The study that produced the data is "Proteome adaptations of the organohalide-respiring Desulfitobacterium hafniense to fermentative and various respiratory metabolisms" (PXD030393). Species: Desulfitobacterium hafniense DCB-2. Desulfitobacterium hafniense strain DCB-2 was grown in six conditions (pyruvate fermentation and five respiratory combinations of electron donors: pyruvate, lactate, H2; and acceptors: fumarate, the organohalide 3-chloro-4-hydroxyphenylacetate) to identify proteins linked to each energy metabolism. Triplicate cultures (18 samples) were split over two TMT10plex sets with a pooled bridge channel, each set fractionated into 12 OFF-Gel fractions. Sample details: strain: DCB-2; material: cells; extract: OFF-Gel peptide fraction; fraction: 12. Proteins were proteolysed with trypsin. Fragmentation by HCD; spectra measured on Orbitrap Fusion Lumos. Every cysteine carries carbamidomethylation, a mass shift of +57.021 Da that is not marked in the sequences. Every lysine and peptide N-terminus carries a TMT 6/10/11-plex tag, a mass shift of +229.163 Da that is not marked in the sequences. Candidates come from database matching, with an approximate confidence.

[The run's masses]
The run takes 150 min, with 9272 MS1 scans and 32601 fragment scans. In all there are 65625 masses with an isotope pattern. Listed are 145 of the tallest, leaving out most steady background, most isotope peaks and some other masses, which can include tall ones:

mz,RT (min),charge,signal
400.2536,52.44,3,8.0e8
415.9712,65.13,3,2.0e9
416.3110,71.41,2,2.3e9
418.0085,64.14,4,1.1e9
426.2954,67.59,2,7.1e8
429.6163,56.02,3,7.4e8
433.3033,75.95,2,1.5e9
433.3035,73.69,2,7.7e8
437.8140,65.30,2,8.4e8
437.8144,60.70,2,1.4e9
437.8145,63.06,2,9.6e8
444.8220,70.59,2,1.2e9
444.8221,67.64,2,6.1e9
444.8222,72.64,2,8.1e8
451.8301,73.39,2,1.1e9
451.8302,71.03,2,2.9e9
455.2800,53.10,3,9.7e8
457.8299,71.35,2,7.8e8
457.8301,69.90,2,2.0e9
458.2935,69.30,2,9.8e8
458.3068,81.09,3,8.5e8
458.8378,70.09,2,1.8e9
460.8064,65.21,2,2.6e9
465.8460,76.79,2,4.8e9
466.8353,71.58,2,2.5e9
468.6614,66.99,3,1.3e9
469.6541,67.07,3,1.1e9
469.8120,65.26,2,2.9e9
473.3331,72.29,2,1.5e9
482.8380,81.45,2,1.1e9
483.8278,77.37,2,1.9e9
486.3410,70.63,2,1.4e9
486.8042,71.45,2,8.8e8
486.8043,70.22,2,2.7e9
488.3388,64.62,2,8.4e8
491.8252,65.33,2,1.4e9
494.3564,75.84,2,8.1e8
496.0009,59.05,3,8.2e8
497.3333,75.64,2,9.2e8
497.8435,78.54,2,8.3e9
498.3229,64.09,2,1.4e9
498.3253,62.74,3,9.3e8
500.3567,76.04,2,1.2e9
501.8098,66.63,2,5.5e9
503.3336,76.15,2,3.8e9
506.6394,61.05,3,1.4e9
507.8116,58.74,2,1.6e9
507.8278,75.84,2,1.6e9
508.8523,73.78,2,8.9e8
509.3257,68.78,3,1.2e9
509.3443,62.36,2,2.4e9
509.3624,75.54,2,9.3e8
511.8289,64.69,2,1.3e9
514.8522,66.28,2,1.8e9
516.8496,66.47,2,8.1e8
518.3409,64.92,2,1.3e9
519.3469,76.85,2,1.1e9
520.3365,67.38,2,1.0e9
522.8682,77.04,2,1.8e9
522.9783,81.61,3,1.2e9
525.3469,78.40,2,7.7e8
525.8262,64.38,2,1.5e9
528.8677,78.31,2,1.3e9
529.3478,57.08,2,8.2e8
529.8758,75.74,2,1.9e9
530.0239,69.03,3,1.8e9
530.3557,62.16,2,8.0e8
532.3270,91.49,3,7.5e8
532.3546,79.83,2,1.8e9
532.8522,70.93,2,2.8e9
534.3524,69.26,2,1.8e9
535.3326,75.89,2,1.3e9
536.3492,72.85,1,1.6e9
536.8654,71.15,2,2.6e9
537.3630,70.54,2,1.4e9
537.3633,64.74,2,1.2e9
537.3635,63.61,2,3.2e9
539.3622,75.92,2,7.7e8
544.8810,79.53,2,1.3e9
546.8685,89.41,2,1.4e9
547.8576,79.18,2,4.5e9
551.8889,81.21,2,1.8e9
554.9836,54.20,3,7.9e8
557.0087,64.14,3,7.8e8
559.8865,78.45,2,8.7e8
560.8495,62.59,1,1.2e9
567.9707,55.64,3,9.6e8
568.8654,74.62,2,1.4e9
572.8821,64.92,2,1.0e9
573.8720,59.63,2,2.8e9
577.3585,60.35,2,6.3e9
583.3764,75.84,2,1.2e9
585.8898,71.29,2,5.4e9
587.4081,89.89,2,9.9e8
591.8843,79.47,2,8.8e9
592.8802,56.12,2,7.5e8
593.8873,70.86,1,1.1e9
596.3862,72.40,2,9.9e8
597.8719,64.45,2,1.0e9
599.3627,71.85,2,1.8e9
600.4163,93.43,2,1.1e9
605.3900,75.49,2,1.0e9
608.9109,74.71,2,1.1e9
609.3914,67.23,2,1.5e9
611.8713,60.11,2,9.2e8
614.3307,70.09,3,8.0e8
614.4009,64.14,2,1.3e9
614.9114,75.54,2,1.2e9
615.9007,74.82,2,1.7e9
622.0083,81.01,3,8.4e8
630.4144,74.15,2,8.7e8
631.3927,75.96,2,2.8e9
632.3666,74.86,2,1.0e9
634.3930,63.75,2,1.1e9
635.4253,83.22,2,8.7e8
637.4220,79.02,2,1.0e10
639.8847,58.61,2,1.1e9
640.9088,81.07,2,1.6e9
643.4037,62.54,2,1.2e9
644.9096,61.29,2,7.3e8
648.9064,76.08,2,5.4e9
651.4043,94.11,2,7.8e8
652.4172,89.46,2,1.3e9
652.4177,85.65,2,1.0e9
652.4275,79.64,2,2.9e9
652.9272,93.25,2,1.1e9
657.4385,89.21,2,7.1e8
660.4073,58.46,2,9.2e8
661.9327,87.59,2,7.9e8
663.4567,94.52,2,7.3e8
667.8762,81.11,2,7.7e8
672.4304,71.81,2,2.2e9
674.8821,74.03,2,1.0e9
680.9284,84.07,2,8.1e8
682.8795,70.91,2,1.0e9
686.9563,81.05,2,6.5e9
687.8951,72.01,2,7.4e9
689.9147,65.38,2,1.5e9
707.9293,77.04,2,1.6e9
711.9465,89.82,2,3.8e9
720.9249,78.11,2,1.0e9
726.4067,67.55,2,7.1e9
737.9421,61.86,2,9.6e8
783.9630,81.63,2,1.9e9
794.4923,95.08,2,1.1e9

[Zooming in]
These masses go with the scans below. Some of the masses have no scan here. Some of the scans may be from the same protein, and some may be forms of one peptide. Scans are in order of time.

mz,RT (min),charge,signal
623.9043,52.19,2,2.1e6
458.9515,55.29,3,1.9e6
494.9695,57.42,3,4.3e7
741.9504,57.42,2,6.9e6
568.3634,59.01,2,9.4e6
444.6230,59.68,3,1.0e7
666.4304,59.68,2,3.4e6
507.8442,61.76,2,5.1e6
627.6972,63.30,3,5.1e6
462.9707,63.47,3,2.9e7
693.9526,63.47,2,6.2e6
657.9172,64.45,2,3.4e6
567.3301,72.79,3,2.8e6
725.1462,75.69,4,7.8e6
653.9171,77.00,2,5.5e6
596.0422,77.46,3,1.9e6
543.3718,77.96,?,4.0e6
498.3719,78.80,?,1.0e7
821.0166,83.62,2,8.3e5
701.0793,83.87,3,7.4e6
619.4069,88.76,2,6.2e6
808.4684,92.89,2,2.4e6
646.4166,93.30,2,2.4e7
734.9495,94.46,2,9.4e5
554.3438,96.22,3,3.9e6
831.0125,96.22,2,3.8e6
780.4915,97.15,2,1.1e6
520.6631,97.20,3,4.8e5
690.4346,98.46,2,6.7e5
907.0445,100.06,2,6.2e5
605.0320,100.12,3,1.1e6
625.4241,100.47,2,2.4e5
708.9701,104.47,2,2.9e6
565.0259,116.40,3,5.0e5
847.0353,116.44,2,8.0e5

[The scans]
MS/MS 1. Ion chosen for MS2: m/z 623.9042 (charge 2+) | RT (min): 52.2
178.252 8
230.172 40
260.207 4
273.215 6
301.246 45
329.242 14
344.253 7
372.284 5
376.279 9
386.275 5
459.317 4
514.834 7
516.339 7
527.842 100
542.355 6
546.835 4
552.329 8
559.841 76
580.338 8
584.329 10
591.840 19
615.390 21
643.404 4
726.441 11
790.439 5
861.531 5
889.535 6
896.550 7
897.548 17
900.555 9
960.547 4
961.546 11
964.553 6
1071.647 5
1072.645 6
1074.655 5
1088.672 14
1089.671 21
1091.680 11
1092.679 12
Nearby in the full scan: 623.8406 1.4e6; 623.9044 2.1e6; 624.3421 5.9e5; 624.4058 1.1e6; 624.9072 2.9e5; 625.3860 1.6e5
Best candidate: RITEAAK (more likely than not); alternatively RLGLSDK (less likely)
More than one peptide fits the precursor and some of the fragments.
Source protein: Aspartate ammonia-lyase (Dhaf_4355, B8FVF8), if the peptide is right
Matched peaks for the first candidate:
230.172 → tag ion
376.279 → y1
386.275 → b1
615.390 → precursor-NH3^2
861.531 → y6

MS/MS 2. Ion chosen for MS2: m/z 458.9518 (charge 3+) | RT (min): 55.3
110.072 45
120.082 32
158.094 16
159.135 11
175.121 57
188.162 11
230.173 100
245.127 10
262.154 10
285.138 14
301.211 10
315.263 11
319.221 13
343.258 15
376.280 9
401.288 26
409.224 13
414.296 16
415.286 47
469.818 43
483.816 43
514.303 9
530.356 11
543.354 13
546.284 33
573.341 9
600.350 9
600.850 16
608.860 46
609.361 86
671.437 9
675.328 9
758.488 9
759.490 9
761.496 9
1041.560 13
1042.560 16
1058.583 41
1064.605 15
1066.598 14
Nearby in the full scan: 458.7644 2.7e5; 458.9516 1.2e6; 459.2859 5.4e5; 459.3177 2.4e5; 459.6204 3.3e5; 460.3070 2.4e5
Best candidate: LKEHFSR (almost certain)
Source protein: Formate dehydrogenase, alpha subunit (Dhaf_4271, B8FUK6)
Matched peaks:
110.072 → Imm-H
120.082 → Imm-F
158.094 → y1-NH3
175.121 → y1
230.173 → tag ion
245.127 → y2-NH3
262.154 → y2
315.263 → a1
343.258 → b1
409.224 → y3
415.286 → b3^2
483.816 → b4^2
546.284 → y4
675.328 → y5

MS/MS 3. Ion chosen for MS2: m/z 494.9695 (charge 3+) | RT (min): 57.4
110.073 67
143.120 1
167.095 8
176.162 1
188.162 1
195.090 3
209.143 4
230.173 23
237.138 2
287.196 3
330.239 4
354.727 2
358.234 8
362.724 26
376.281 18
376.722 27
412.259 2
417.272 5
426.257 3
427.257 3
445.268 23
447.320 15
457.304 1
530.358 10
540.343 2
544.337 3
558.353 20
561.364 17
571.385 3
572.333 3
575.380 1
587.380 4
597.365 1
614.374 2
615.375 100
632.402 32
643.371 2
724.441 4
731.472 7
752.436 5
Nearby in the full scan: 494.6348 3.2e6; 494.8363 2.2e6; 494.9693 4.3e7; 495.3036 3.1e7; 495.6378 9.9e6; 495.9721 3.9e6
Best candidate: GASLGHVANAK (almost certain)
Source protein: Formate dehydrogenase, alpha subunit (Dhaf_4271, B8FUK6)
Matched peaks:
110.073 → Imm-H
167.095 → internal GH-CO
195.090 → internal GH
209.143 → internal HV-CO
230.173 → tag ion
237.138 → internal HV
287.196 → b1
330.239 → a2
358.234 → b2
376.281 → y1
376.722 → b6^2
417.272 → a3
426.257 → b7^2
427.257 → b3-H2O
445.268 → b3
447.320 → y2
530.358 → a4
540.343 → b4-H2O
544.337 → y3-NH3
558.353 → b4
561.364 → y3
587.380 → a5
597.365 → b5-H2O
615.375 → b5
632.402 → y4
724.441 → a6
731.472 → y5
752.436 → b6

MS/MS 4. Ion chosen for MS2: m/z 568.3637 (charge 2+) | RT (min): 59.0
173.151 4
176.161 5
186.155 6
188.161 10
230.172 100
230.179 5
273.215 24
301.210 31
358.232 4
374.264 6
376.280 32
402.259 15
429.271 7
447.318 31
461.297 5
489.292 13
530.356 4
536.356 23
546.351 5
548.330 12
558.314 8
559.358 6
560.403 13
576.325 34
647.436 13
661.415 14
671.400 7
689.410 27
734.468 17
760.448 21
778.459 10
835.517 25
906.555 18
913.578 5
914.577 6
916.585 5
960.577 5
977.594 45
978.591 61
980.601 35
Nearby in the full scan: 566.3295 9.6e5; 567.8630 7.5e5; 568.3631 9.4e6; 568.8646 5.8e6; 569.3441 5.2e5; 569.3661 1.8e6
Best candidate: ATSSLAK (almost certain)
Source protein: aspartate kinase (Dhaf_3243, B8G1K9)
Matched peaks:
230.172 → tag ion
273.215 → a1
301.210 → b1
374.264 → a2
376.280 → y1
402.259 → b2
447.318 → y2
461.297 → a3
489.292 → b3
548.330 → a4
558.314 → b4-H2O
559.358 → precursor-H2O^2
560.403 → y3
576.325 → b4
647.436 → y4
661.415 → a5
671.400 → b5-H2O
689.410 → b5
734.468 → y5
760.448 → b6
835.517 → y6

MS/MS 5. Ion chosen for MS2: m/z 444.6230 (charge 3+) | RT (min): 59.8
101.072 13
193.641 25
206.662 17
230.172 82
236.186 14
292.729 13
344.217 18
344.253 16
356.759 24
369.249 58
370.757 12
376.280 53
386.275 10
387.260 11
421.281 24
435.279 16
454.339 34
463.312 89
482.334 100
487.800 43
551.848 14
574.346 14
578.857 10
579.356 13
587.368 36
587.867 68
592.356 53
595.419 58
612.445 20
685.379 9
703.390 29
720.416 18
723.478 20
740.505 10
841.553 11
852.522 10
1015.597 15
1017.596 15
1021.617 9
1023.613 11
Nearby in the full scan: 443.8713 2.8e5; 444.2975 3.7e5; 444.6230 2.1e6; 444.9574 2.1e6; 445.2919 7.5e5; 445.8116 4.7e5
Best candidate: RLLQESK (almost certain)
Source protein: Aminotransferase (Dhaf_1309, B8G247)
Matched peaks:
101.072 → Imm-Q
193.641 → b1^2
230.172 → tag ion
370.757 → b4^2
376.280 → y1
386.275 → b1
435.279 → b5^2
463.312 → y2
482.334 → b2-NH3
574.346 → y3-H2O
592.356 → y3
595.419 → b3-NH3
612.445 → b3
703.390 → y4-NH3
720.416 → y4
723.478 → b4-NH3
740.505 → b4
852.522 → b5-NH3

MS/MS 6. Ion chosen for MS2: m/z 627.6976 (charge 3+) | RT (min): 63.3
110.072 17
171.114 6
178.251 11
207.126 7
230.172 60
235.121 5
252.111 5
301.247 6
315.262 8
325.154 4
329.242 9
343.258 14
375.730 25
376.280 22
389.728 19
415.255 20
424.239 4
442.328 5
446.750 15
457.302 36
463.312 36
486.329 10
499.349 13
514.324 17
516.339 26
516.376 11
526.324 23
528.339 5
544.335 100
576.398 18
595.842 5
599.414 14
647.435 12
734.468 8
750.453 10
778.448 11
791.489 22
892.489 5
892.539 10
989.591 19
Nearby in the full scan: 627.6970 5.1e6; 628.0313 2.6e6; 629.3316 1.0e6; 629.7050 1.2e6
Best candidate: INSPHNPTGSALSK (almost certain)
Source protein: Aminotransferase (Dhaf_1309, B8G247)
Matched peaks:
110.072 → Imm-H
207.126 → internal PH-CO
230.172 → tag ion
235.121 → internal PH
252.111 → internal HN
315.262 → a1
343.258 → b1
376.280 → y1
389.728 → b5^2
446.750 → b6^2
457.302 → b2
463.312 → y2
516.339 → a3
526.324 → b3-H2O
544.335 → b3
576.398 → y3
647.435 → y4
734.468 → y5
750.453 → a5
778.448 → b5
791.489 → y6
892.489 → b6
892.539 → y7
989.591 → y8

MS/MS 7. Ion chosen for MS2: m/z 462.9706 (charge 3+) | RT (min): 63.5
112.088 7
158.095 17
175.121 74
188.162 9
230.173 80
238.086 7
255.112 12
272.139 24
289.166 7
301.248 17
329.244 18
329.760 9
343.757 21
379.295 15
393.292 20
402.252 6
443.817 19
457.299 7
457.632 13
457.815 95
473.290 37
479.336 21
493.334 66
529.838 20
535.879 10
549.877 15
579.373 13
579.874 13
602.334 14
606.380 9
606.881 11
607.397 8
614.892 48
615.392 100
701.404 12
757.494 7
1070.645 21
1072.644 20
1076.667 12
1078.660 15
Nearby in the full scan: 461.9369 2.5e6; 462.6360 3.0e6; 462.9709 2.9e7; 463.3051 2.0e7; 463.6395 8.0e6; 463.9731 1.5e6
Best candidate: VKVEALNR (almost certain)
Source protein: Peptide deformylase (def, B8FS81)
Matched peaks:
112.088 → Imm-R-NH3
158.095 → y1-NH3
175.121 → y1
230.173 → tag ion
272.139 → y2-NH3
289.166 → y2
301.248 → a1
329.244 → b1
343.757 → b2^2
393.292 → b3^2
402.252 → y3
457.299 → precursor-NH3^3
457.815 → b4^2
473.290 → y4
493.334 → b5^2
529.838 → y7^2
549.877 → b6^2
602.334 → y5
701.404 → y6

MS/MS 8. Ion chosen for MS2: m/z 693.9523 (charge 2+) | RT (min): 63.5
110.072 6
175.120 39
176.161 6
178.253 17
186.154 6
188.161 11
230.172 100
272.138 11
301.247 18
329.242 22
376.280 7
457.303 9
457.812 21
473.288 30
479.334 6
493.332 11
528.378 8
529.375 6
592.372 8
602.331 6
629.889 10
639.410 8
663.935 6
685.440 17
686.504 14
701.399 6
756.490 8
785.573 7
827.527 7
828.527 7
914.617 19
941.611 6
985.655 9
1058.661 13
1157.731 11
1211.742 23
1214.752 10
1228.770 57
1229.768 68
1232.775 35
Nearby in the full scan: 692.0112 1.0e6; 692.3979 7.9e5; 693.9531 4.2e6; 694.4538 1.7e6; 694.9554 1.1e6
Same neutral mass as scan 7, at another charge and at about the same time. Recurring here: scan 7's b1, b4^2, b5^2, y1, y4, y5 and y6.
Best candidate: VKVEALNR (almost certain)
Source protein: Peptide deformylase (def, B8FS81)
Matched peaks:
175.120 → y1
230.172 → tag ion
272.138 → y2-NH3
301.247 → a1
329.242 → b1
457.812 → b4^2
473.288 → y4
493.332 → b5^2
602.331 → y5
685.440 → precursor-NH3^2
686.504 → b2
701.399 → y6
785.573 → b3
914.617 → b4
985.655 → b5
1058.661 → y7

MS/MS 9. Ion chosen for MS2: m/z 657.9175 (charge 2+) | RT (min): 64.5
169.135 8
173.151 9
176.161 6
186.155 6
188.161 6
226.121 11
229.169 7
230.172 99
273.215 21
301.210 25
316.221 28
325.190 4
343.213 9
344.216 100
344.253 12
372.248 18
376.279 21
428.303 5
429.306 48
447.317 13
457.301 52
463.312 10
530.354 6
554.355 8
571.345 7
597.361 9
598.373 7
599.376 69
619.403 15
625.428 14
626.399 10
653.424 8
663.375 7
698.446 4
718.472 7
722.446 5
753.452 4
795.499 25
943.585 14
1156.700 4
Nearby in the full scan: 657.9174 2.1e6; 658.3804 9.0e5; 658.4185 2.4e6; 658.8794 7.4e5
Best candidate: AAPQVGVSK (almost certain)
Source protein: Peptide deformylase (def, B8FS81)
Matched peaks:
230.172 → tag ion
273.215 → a1
301.210 → b1
325.190 → internal PQV
344.253 → a2
372.248 → b2
376.279 → y1
463.312 → y2
597.361 → b4
619.403 → y4
718.472 → y5
753.452 → b6
943.585 → y7

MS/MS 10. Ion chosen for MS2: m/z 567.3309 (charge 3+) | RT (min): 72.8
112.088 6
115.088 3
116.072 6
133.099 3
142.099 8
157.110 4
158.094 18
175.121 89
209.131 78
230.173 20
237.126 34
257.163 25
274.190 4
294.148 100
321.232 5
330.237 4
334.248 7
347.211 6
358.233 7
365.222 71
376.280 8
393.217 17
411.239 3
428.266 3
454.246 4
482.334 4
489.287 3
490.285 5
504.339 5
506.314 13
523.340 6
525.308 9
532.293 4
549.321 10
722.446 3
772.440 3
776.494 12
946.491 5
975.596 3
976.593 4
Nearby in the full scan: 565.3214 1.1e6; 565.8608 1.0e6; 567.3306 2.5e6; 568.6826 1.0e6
Best candidate: none found

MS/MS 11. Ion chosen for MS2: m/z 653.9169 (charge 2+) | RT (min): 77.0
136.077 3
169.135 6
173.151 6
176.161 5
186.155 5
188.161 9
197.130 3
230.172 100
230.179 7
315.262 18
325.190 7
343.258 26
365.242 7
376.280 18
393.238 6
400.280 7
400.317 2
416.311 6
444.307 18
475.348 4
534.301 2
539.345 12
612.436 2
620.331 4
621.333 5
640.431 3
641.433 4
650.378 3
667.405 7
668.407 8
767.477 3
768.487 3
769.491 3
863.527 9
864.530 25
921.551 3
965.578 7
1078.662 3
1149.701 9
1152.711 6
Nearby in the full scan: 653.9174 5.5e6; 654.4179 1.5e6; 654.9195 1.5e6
Best candidate: LTPVQYK (almost certain)
Source protein: Stage 0 sporulation protein A homolog (Dhaf_2940, B8FYP0)
Matched peaks:
136.077 → Imm-Y
230.172 → tag ion
315.262 → a1
325.190 → internal PVQ
343.258 → b1
376.280 → y1
416.311 → a2
444.307 → b2
539.345 → y2
612.436 → a4
640.431 → b4
650.378 → y3-NH3
667.405 → y3
768.487 → b5
863.527 → y5

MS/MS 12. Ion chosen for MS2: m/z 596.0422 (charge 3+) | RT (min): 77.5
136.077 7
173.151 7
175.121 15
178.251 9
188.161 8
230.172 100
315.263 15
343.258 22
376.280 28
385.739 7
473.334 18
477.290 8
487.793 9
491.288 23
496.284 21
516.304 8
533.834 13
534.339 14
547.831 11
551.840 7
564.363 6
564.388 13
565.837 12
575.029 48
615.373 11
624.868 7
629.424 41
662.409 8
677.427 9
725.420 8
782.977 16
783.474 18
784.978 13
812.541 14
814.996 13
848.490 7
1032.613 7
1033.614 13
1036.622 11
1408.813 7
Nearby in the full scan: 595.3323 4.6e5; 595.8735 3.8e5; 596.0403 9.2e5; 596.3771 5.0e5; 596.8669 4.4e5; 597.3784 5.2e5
Best candidate: NKGTDGVVLVGIR (highly likely)
Source protein: Bifunctional protein PyrR (pyrR, B8FT14)
Matched peaks:
175.121 → y1
230.172 → tag ion
487.793 → b5^2
516.304 → b6^2
565.837 → b7^2
615.373 → b8^2
812.541 → y8

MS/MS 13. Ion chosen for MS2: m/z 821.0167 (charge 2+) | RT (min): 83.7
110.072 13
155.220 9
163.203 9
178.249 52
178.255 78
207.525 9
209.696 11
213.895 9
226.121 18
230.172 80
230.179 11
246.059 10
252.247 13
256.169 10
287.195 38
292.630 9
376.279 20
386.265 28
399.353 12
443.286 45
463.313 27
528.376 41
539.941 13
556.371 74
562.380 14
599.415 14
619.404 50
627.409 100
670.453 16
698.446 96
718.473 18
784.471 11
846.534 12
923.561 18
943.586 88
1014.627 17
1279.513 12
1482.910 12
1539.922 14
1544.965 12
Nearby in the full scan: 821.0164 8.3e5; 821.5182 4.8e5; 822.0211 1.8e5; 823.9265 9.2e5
Compared with scan 9, this peptide measures about 326.20 Da heavier. Shared peaks include that scan's y1, y2, y4, y5 and y7. Shifted by that mass: that scan's b1 to 627.409 (b5 here), b2 to 698.446 (b6 here), b4 to 923.561 (b8 here).
Best candidate: GVGLAAPQVGVSK (almost certain)
Source protein: Peptide deformylase (def, B8FS81)
Matched peaks:
226.121 → internal PQ
230.172 → tag ion
256.169 → internal LAA
287.195 → b1
376.279 → y1
386.265 → b2
443.286 → b3
463.313 → y2
528.376 → a4
556.371 → b4
562.380 → y3
599.415 → a5
619.404 → y4
627.409 → b5
670.453 → a6
698.446 → b6
718.473 → y5
846.534 → y6
923.561 → b8
943.586 → y7
1014.627 → y8

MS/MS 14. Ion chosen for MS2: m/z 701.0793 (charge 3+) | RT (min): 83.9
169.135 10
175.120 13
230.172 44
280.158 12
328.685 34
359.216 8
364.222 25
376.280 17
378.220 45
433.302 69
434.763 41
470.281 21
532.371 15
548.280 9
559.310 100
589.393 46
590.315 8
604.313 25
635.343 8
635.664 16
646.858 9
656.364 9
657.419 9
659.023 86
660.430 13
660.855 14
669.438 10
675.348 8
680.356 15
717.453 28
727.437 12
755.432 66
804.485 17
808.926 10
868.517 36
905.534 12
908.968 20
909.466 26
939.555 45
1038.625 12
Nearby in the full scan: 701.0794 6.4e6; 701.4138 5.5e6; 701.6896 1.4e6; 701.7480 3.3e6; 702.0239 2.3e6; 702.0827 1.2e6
Best candidate: QSNPVLAVSATSGAGVGK (almost certain)
Source protein: Ribosome biogenesis GTPase A (Dhaf_3753, B8FRK9)
Matched peaks:
230.172 → tag ion
376.280 → y1
433.302 → y2
532.371 → y3
559.310 → b3
589.393 → y4
656.364 → b4
660.430 → y5
717.453 → y6
727.437 → a5
755.432 → b5
804.485 → y7
868.517 → b6
905.534 → y8
939.555 → b7
1038.625 → b8

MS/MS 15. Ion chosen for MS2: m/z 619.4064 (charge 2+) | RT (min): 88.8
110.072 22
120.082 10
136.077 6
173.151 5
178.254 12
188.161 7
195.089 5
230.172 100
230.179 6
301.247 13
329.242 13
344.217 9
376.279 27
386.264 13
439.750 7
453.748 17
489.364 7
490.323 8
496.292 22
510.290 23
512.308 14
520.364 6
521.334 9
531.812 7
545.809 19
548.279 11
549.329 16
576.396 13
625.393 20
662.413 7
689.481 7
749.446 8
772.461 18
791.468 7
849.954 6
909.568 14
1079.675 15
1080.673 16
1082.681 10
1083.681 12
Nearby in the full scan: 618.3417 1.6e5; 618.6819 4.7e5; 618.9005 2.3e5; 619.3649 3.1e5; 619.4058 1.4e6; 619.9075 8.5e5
Best candidate: VGYISLK (almost certain)
Source protein: Metal dependent phosphohydrolase (Dhaf_4392, B8FVJ5)
Matched peaks:
136.077 → Imm-Y
230.172 → tag ion
301.247 → a1
329.242 → b1
376.279 → y1
386.264 → b2
489.364 → y2
521.334 → a3
549.329 → b3
576.396 → y3
662.413 → b4
689.481 → y4
749.446 → b5
909.568 → y6

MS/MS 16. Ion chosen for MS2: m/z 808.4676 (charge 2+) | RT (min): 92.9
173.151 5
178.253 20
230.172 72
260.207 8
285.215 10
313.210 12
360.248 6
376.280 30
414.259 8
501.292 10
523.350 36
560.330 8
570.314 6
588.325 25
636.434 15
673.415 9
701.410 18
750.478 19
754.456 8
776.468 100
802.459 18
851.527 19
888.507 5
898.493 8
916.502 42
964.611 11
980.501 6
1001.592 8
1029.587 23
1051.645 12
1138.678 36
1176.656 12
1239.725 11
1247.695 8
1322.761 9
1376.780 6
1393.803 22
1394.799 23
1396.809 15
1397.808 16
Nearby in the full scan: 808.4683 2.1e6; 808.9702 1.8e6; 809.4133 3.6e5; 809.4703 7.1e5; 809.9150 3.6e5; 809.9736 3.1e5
Best candidate: M(ox)TSSLTNIFK (almost certain)
Source protein: Transcriptional regulator, ArsR family (Dhaf_1224, B8G166)
Matched peaks:
230.172 → tag ion
376.280 → y1
414.259 → b2-CH4SO
501.292 → b3-CH4SO
523.350 → y2
588.325 → b4-CH4SO
636.434 → y3
701.410 → b5-CH4SO
750.478 → y4
776.468 → precursor-CH4SO^2
802.459 → b6-CH4SO
851.527 → y5
916.502 → b7-CH4SO
964.611 → y6
980.501 → b7
1029.587 → b8-CH4SO
1051.645 → y7
1138.678 → y8
1176.656 → b9-CH4SO
1239.725 → y9

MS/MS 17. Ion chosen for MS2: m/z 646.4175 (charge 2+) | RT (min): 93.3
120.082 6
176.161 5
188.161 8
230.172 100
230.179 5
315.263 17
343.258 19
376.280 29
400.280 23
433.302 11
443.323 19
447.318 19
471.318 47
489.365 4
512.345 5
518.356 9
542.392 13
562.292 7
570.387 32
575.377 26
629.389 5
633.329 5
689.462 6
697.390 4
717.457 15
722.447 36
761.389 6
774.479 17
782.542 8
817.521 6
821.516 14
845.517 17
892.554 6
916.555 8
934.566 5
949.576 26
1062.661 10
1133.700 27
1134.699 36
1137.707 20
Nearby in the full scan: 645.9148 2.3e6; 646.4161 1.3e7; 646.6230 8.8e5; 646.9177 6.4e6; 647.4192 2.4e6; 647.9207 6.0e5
Best candidate: LGAVFGAAK (almost certain)
Source protein: Aminotransferase (Dhaf_1309, B8G247)
Matched peaks:
120.082 → Imm-F
230.172 → tag ion
315.263 → a1
343.258 → b1
376.280 → y1
400.280 → b2
443.323 → a3
447.318 → y2
471.318 → b3
518.356 → y3
542.392 → a4
570.387 → b4
575.377 → y4
689.462 → a5
717.457 → b5
722.447 → y5
774.479 → b6
817.521 → a7
821.516 → y6
845.517 → b7
892.554 → y7
916.555 → b8
949.576 → y8
Looks chimeric with: M(ox)AGGAQM(ox)FSFPGKPPVLK [z=4] - y2 489.365, b4 562.292, b5 633.329, b6 761.389, y5 782.542

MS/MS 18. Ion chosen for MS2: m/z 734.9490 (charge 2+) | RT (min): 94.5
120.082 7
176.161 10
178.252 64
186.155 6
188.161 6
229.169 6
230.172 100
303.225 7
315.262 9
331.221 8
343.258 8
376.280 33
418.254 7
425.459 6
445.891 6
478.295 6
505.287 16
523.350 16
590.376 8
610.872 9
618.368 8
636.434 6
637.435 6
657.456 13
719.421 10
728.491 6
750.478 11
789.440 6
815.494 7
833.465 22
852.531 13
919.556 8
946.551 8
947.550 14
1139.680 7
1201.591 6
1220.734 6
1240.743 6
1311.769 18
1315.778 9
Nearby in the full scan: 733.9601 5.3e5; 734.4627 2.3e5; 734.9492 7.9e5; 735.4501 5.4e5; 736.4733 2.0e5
Against scan 16, the neutral mass is about 147.04 Da lighter. Shared peaks include that scan's y1, y2, y3 and y4. Shifted by that mass: scan 16's b7 to 833.465 (b6 here).
Best candidate: TSSLTNIFK (almost certain)
Source protein: Transcriptional regulator, ArsR family (Dhaf_1224, B8G166)
Matched peaks:
120.082 → Imm-F
230.172 → tag ion
303.225 → a1
331.221 → b1
376.280 → y1
418.254 → b2
505.287 → b3
523.350 → y2
590.376 → a4
618.368 → b4
636.434 → y3
719.421 → b5
750.478 → y4
833.465 → b6
946.551 → b7

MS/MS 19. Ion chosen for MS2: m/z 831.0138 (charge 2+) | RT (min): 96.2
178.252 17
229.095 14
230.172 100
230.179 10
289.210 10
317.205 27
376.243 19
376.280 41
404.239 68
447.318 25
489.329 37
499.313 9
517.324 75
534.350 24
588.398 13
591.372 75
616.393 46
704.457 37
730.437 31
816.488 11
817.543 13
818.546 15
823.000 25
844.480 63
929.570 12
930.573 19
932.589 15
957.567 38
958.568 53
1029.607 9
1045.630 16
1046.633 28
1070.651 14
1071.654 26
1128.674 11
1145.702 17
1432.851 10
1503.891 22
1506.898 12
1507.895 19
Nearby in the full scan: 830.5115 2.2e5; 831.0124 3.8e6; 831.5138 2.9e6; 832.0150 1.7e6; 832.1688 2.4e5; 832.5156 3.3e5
Best candidate: SSLVNNLIGSAK (almost certain)
Source protein: Ribosome biogenesis GTPase A (Dhaf_3753, B8FRK9)
Matched peaks:
229.095 → internal NN
230.172 → tag ion
289.210 → a1
317.205 → b1
376.243 → a2
376.280 → y1
404.239 → b2
447.318 → y2
489.329 → a3
499.313 → b3-H2O
517.324 → b3
534.350 → y3
588.398 → a4
591.372 → y4
616.393 → b4
704.457 → y5
730.437 → b5
816.488 → a6
817.543 → y6
844.480 → b6
929.570 → a7
957.567 → b7
1045.630 → y8
1070.651 → b8

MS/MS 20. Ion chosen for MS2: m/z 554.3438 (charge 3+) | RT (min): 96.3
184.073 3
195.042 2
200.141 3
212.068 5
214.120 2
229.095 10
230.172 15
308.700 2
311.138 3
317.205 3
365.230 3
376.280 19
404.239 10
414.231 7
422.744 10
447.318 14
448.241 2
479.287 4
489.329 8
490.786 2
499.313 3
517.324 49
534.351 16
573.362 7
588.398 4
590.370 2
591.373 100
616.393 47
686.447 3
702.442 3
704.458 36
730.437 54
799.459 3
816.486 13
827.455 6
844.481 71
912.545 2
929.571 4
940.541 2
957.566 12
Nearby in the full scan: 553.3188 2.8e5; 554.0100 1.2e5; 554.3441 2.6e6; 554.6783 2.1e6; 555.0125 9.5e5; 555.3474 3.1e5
The same neutral mass as scan 19, in a different charge state and at about the same time. Recurring here: scan 19's b5, b6, b7, y1, y2, y3, y4 and y5.
Best candidate: SSLVNNLIGSAK (almost certain)
Source protein: Ribosome biogenesis GTPase A (Dhaf_3753, B8FRK9)
Matched peaks:
214.120 → internal VN
229.095 → internal NN
230.172 → tag ion
317.205 → b1
376.280 → y1
404.239 → b2
447.318 → y2
489.329 → a3
499.313 → b3-H2O
517.324 → b3
534.351 → y3
573.362 → y4-H2O
588.398 → a4
591.373 → y4
616.393 → b4
686.447 → y5-H2O
702.442 → a5
704.458 → y5
730.437 → b5
816.486 → a6
827.455 → b6-NH3
844.481 → b6
929.571 → a7
940.541 → b7-NH3
957.566 → b7

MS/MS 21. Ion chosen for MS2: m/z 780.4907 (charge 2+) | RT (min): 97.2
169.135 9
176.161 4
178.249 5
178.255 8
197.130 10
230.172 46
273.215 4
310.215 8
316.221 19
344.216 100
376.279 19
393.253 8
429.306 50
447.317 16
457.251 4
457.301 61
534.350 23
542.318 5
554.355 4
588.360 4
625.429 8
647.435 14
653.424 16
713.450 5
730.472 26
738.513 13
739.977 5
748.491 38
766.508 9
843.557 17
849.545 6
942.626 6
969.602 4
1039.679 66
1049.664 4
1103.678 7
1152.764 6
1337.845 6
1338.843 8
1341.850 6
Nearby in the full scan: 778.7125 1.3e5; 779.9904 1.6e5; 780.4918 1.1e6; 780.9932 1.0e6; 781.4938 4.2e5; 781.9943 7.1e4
Best candidate: NIPVIM(ox)LSAK (almost certain)
Source protein: Stage 0 sporulation protein A homolog (Dhaf_2940, B8FYP0)
Matched peaks:
169.135 → internal PV-CO
197.130 → internal PV
230.172 → tag ion
310.215 → internal IPV
316.221 → a1
344.216 → b1
376.279 → y1
429.306 → a2
447.317 → y2
457.251 → internal PVIM(ox)
457.301 → b2
534.350 → y3
554.355 → b3
625.429 → a4
647.435 → y4
653.424 → b4
730.472 → y5-CH4SO
738.513 → a5
748.491 → precursor-CH4SO^2
766.508 → b5
843.557 → y6-CH4SO
849.545 → b6-CH4SO
942.626 → y7-CH4SO
1039.679 → y8-CH4SO
1049.664 → b8-CH4SO
1103.678 → y8
1152.764 → y9-CH4SO

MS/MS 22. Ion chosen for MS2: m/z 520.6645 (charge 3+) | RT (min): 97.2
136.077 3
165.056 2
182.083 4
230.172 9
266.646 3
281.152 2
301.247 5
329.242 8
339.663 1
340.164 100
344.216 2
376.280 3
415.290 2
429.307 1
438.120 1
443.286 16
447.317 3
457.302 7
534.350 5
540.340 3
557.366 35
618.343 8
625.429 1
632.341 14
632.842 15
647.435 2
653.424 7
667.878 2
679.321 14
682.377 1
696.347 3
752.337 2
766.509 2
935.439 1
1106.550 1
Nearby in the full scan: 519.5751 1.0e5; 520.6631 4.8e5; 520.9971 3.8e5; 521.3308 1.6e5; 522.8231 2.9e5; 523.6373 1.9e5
Same neutral mass as scan 21, in a different charge state and at about the same time. Recurring here: that scan's b1, b2, b4, b5, y1, y2, y3 and y4.
Best candidate: NIPVIM(ox)LSAK (highly likely)
Source protein: Stage 0 sporulation protein A homolog (Dhaf_2940, B8FYP0)
Matched peaks:
230.172 → tag ion
344.216 → b1
376.280 → y1
429.307 → a2
447.317 → y2
457.302 → b2
534.350 → y3
625.429 → a4
647.435 → y4
653.424 → b4
766.509 → b5

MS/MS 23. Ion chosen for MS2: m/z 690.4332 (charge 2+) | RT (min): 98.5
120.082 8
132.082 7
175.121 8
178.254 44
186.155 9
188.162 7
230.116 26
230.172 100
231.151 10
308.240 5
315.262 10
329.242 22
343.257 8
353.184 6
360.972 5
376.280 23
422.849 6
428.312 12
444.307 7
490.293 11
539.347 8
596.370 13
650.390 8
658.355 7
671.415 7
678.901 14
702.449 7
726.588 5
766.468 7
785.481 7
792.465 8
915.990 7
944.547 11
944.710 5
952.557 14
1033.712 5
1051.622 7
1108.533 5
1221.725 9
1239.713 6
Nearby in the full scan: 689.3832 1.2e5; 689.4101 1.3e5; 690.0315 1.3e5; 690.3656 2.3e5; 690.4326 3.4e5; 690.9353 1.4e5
Best candidate: VVWGIGYK (almost certain)
Source protein: Stage 0 sporulation protein A homolog (Dhaf_2940, B8FYP0)
Matched peaks:
230.172 → tag ion
329.242 → b1
376.280 → y1
428.312 → b2
539.347 → y2
596.370 → y3
671.415 → b4
766.468 → y5
952.557 → y6
1051.622 → y7

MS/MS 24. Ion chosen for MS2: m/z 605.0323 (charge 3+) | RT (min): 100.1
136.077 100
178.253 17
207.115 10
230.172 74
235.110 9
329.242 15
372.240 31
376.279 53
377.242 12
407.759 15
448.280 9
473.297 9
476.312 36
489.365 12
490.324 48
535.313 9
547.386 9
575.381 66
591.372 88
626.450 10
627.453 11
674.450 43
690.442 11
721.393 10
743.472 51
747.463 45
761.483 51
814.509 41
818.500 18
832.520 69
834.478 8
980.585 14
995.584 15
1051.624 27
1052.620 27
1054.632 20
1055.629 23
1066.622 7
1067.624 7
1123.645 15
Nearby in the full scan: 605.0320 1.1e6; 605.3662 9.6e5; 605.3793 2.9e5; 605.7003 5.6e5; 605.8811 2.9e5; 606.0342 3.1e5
Best candidate: VFVVSAYAGVTNK (almost certain)
Source protein: aspartate kinase (Dhaf_3243, B8G1K9)
Matched peaks:
136.077 → Imm-Y
207.115 → internal AY-CO
230.172 → tag ion
235.110 → internal AY
329.242 → b1
376.279 → y1
473.297 → y2-NH3
476.312 → b2
490.324 → y2
547.386 → a3
575.381 → b3
591.372 → y3
674.450 → b4
690.442 → y4
743.472 → b5-H2O
747.463 → y5
761.483 → b5
814.509 → b6-H2O
818.500 → y6
832.520 → b6
995.584 → b7
1066.622 → b8
1067.624 → b8 13C
1123.645 → b9

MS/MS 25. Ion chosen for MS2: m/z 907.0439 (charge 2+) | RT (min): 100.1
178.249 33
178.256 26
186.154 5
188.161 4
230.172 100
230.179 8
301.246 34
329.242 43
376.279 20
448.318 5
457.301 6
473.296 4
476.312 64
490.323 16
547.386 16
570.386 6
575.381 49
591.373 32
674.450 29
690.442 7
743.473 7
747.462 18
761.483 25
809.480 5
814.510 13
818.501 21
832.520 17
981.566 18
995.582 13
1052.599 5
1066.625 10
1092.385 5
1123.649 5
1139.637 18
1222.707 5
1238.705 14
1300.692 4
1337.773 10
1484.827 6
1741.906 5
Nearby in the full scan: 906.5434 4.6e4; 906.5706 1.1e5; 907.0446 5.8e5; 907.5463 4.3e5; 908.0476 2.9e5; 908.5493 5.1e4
The same neutral mass as scan 24, in a different charge state and at about the same time. The peaks in common include that scan's b8, b9, y1, y2, y3, y4, y5 and y6.
Best candidate: VFVVSAYAGVTNK (almost certain)
Source protein: aspartate kinase (Dhaf_3243, B8G1K9)
Matched peaks:
230.172 → tag ion
301.246 → a1
329.242 → b1
376.279 → y1
448.318 → a2
473.296 → y2-NH3
476.312 → b2
490.323 → y2
547.386 → a3
575.381 → b3
591.373 → y3
674.450 → b4
690.442 → y4
743.473 → b5-H2O
747.462 → y5
761.483 → b5
814.510 → b6-H2O
818.501 → y6
832.520 → b6
981.566 → y7
995.582 → b7
1052.599 → y8
1066.625 → b8
1123.649 → b9
1139.637 → y9
1222.707 → b10
1238.705 → y10
1337.773 → y11

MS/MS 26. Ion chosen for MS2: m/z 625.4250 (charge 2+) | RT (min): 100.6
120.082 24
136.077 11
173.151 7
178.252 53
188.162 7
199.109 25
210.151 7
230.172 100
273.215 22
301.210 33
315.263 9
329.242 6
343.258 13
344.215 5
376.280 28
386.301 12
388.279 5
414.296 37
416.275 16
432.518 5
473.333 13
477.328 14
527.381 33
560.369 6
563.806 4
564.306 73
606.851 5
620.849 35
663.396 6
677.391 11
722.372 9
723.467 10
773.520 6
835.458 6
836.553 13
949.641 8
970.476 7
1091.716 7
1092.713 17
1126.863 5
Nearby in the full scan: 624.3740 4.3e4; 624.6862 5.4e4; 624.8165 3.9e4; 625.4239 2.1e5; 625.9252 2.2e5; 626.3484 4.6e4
Best candidate: AILVFTK (more likely than not)
Source protein: DUF2064 domain-containing protein (Dhaf_1892, B8FQP3), if the peptide is right
Matched peaks:
120.082 → Imm-F
230.172 → tag ion
273.215 → a1
301.210 → b1
376.280 → y1
386.301 → a2
414.296 → b2
477.328 → y2
527.381 → b3
723.467 → y4
773.520 → b5
836.553 → y5
949.641 → y6

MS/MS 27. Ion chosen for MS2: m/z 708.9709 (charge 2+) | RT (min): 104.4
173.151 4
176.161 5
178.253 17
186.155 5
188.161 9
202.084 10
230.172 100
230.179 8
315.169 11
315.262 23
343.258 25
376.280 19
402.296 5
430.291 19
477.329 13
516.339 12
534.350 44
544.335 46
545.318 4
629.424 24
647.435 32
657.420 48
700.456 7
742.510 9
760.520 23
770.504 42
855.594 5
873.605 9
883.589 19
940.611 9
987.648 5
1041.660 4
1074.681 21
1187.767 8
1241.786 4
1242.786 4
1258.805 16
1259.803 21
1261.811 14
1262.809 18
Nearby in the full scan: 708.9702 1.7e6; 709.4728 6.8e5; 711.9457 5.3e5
Best candidate: LSNLLLGTK (almost certain)
Source protein: NERD domain protein (Dhaf_2594, B8FVB2)
Matched peaks:
202.084 → internal SN
230.172 → tag ion
315.169 → internal SNL
315.262 → a1
343.258 → b1
376.280 → y1
402.296 → a2
430.291 → b2
477.329 → y2
516.339 → a3
534.350 → y3
544.335 → b3
629.424 → y4-H2O
647.435 → y4
657.420 → b4
700.456 → precursor-NH3^2
742.510 → y5-H2O
760.520 → y5
770.504 → b5
855.594 → y6-H2O
873.605 → y6
883.589 → b6
940.611 → b7
987.648 → y7
1041.660 → b8
1074.681 → y8

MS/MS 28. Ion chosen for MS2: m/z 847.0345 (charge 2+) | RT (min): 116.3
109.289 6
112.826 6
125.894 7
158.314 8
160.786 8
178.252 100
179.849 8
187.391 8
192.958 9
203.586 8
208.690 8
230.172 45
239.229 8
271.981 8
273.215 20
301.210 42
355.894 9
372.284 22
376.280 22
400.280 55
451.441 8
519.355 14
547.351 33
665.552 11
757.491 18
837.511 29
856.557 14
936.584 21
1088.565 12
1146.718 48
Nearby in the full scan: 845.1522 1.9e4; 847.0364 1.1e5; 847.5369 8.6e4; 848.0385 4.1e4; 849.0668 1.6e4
Best candidate: AVFPLVGQYLK (almost certain)
Source protein: Carboxynorspermidine decarboxylase (Dhaf_1556, B8FP81)
Matched peaks:
230.172 → tag ion
273.215 → a1
301.210 → b1
372.284 → a2
376.280 → y1
400.280 → b2
519.355 → a3
547.351 → b3
757.491 → b5
837.511 → y5
856.557 → b6
936.584 → y6
1146.718 → y8

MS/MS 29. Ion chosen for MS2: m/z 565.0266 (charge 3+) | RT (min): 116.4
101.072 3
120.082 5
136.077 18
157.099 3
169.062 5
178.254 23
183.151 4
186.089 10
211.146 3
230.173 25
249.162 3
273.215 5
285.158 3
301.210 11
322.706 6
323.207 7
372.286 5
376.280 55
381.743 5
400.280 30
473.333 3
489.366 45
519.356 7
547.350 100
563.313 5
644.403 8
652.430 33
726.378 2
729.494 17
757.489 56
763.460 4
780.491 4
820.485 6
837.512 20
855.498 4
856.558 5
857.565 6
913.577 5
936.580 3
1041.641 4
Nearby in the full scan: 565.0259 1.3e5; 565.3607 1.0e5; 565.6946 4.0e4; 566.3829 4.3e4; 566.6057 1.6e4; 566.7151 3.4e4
Same neutral mass as scan 28, at another charge and at about the same time. Shared peaks include scan 28's b1, b2, b3, b5, b6, y1, y5 and y6.
Best candidate: AVFPLVGQYLK (almost certain)
Source protein: Carboxynorspermidine decarboxylase (Dhaf_1556, B8FP81)
Matched peaks:
101.072 → Imm-Q
120.082 → Imm-F
136.077 → Imm-Y
157.099 → internal VG
183.151 → internal PL-CO
186.089 → internal GQ
211.146 → internal PL
230.173 → tag ion
273.215 → a1
285.158 → internal VGQ
301.210 → b1
372.286 → a2
376.280 → y1
400.280 → b2
489.366 → y2
519.356 → a3
547.350 → b3
644.403 → b4
652.430 → y3
729.494 → a5
757.489 → b5
763.460 → y4-NH3
780.491 → y4
820.485 → y5-NH3
837.512 → y5
856.558 → b6
913.577 → b7
936.580 → y6
1041.641 → b8

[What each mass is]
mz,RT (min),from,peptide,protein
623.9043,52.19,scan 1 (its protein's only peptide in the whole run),RITEAAK (uncertain),"Aspartate ammonia-lyase (B8FVF8), if the peptide is right (rests on one peptide)"
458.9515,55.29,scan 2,LKEHFSR,"Formate dehydrogenase, alpha subunit (B8FUK6)"
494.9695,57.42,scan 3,GASLGHVANAK,"Formate dehydrogenase, alpha subunit (B8FUK6)"
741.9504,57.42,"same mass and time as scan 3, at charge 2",GASLGHVANAK,"Formate dehydrogenase, alpha subunit (B8FUK6)"
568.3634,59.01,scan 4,ATSSLAK,aspartate kinase (B8G1K9)
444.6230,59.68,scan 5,RLLQESK,Aminotransferase (B8G247)
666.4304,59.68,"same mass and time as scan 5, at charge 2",RLLQESK,Aminotransferase (B8G247)
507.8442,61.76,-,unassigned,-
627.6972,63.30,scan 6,INSPHNPTGSALSK,Aminotransferase (B8G247)
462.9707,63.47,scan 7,VKVEALNR,def
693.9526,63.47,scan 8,VKVEALNR,def
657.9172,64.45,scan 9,AAPQVGVSK,def
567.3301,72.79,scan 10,unassigned,-
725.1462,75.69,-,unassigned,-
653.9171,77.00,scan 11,LTPVQYK,Stage 0 sporulation protein A homolog (B8FYP0)
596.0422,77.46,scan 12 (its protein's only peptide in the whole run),NKGTDGVVLVGIR,pyrR (rests on one peptide)
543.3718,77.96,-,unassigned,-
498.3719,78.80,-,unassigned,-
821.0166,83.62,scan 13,GVGLAAPQVGVSK,def
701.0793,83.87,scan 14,QSNPVLAVSATSGAGVGK,Ribosome biogenesis GTPase A (B8FRK9)
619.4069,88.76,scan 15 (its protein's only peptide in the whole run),VGYISLK,Metal dependent phosphohydrolase (B8FVJ5) (rests on one peptide)
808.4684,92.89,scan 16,M(ox)TSSLTNIFK,"Transcriptional regulator, ArsR family (B8G166)"
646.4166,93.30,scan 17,LGAVFGAAK,Aminotransferase (B8G247)
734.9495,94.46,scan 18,TSSLTNIFK,"Transcriptional regulator, ArsR family (B8G166)"
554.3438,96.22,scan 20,SSLVNNLIGSAK,Ribosome biogenesis GTPase A (B8FRK9)
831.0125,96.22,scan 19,SSLVNNLIGSAK,Ribosome biogenesis GTPase A (B8FRK9)
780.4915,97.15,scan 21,NIPVIM(ox)LSAK,Stage 0 sporulation protein A homolog (B8FYP0)
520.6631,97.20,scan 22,NIPVIM(ox)LSAK,Stage 0 sporulation protein A homolog (B8FYP0)
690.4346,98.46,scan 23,VVWGIGYK,Stage 0 sporulation protein A homolog (B8FYP0)
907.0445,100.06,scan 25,VFVVSAYAGVTNK,aspartate kinase (B8G1K9)
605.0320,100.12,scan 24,VFVVSAYAGVTNK,aspartate kinase (B8G1K9)
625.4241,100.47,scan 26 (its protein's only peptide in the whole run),AILVFTK (uncertain),"DUF2064 domain-containing protein (B8FQP3), if the peptide is right (rests on one peptide)"
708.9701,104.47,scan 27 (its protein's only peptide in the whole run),LSNLLLGTK,NERD domain protein (B8FVB2) (rests on one peptide)
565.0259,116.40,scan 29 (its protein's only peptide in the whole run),AVFPLVGQYLK,Carboxynorspermidine decarboxylase (B8FP81) (rests on one peptide)
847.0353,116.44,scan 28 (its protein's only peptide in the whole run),AVFPLVGQYLK,Carboxynorspermidine decarboxylase (B8FP81) (rests on one peptide)

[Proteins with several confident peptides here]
- Scans 2 and 3: 2 peptides of Formate dehydrogenase, alpha subunit (Dhaf_4271, B8FUK6). These scans cover residues 87-97 and 358-364 of its 1016 residues.
- Scans 4, 24 and 25: 2 peptides of aspartate kinase (Dhaf_3243, B8G1K9). These scans cover residues 36-48 and 414-420 of its 460 residues.
- Scans 5, 6 and 17: 3 peptides of Aminotransferase (Dhaf_1309, B8G247). These scans cover residues 150-163, 225-233 and 270-276 of its 378 residues.
- Scans 7, 8, 9 and 13: 3 peptides of Peptide deformylase (def, B8FS81). These scans cover residues 44-56 and 104-111 of its 150 residues.
- Scans 11, 21, 22 and 23: 3 peptides of Stage 0 sporulation protein A homolog (Dhaf_2940, B8FYP0). These scans cover residues 71-80, 154-160 and 217-224 of its 228 residues.
- Scans 14, 19 and 20: 2 peptides of Ribosome biogenesis GTPase A (Dhaf_3753, B8FRK9). These scans cover residues 77-94 and 133-144 of its 276 residues.
- Scans 16 and 18: 2 peptides of Transcriptional regulator, ArsR family (Dhaf_1224, B8G166). These scans cover residues 1-10 of its 118 residues.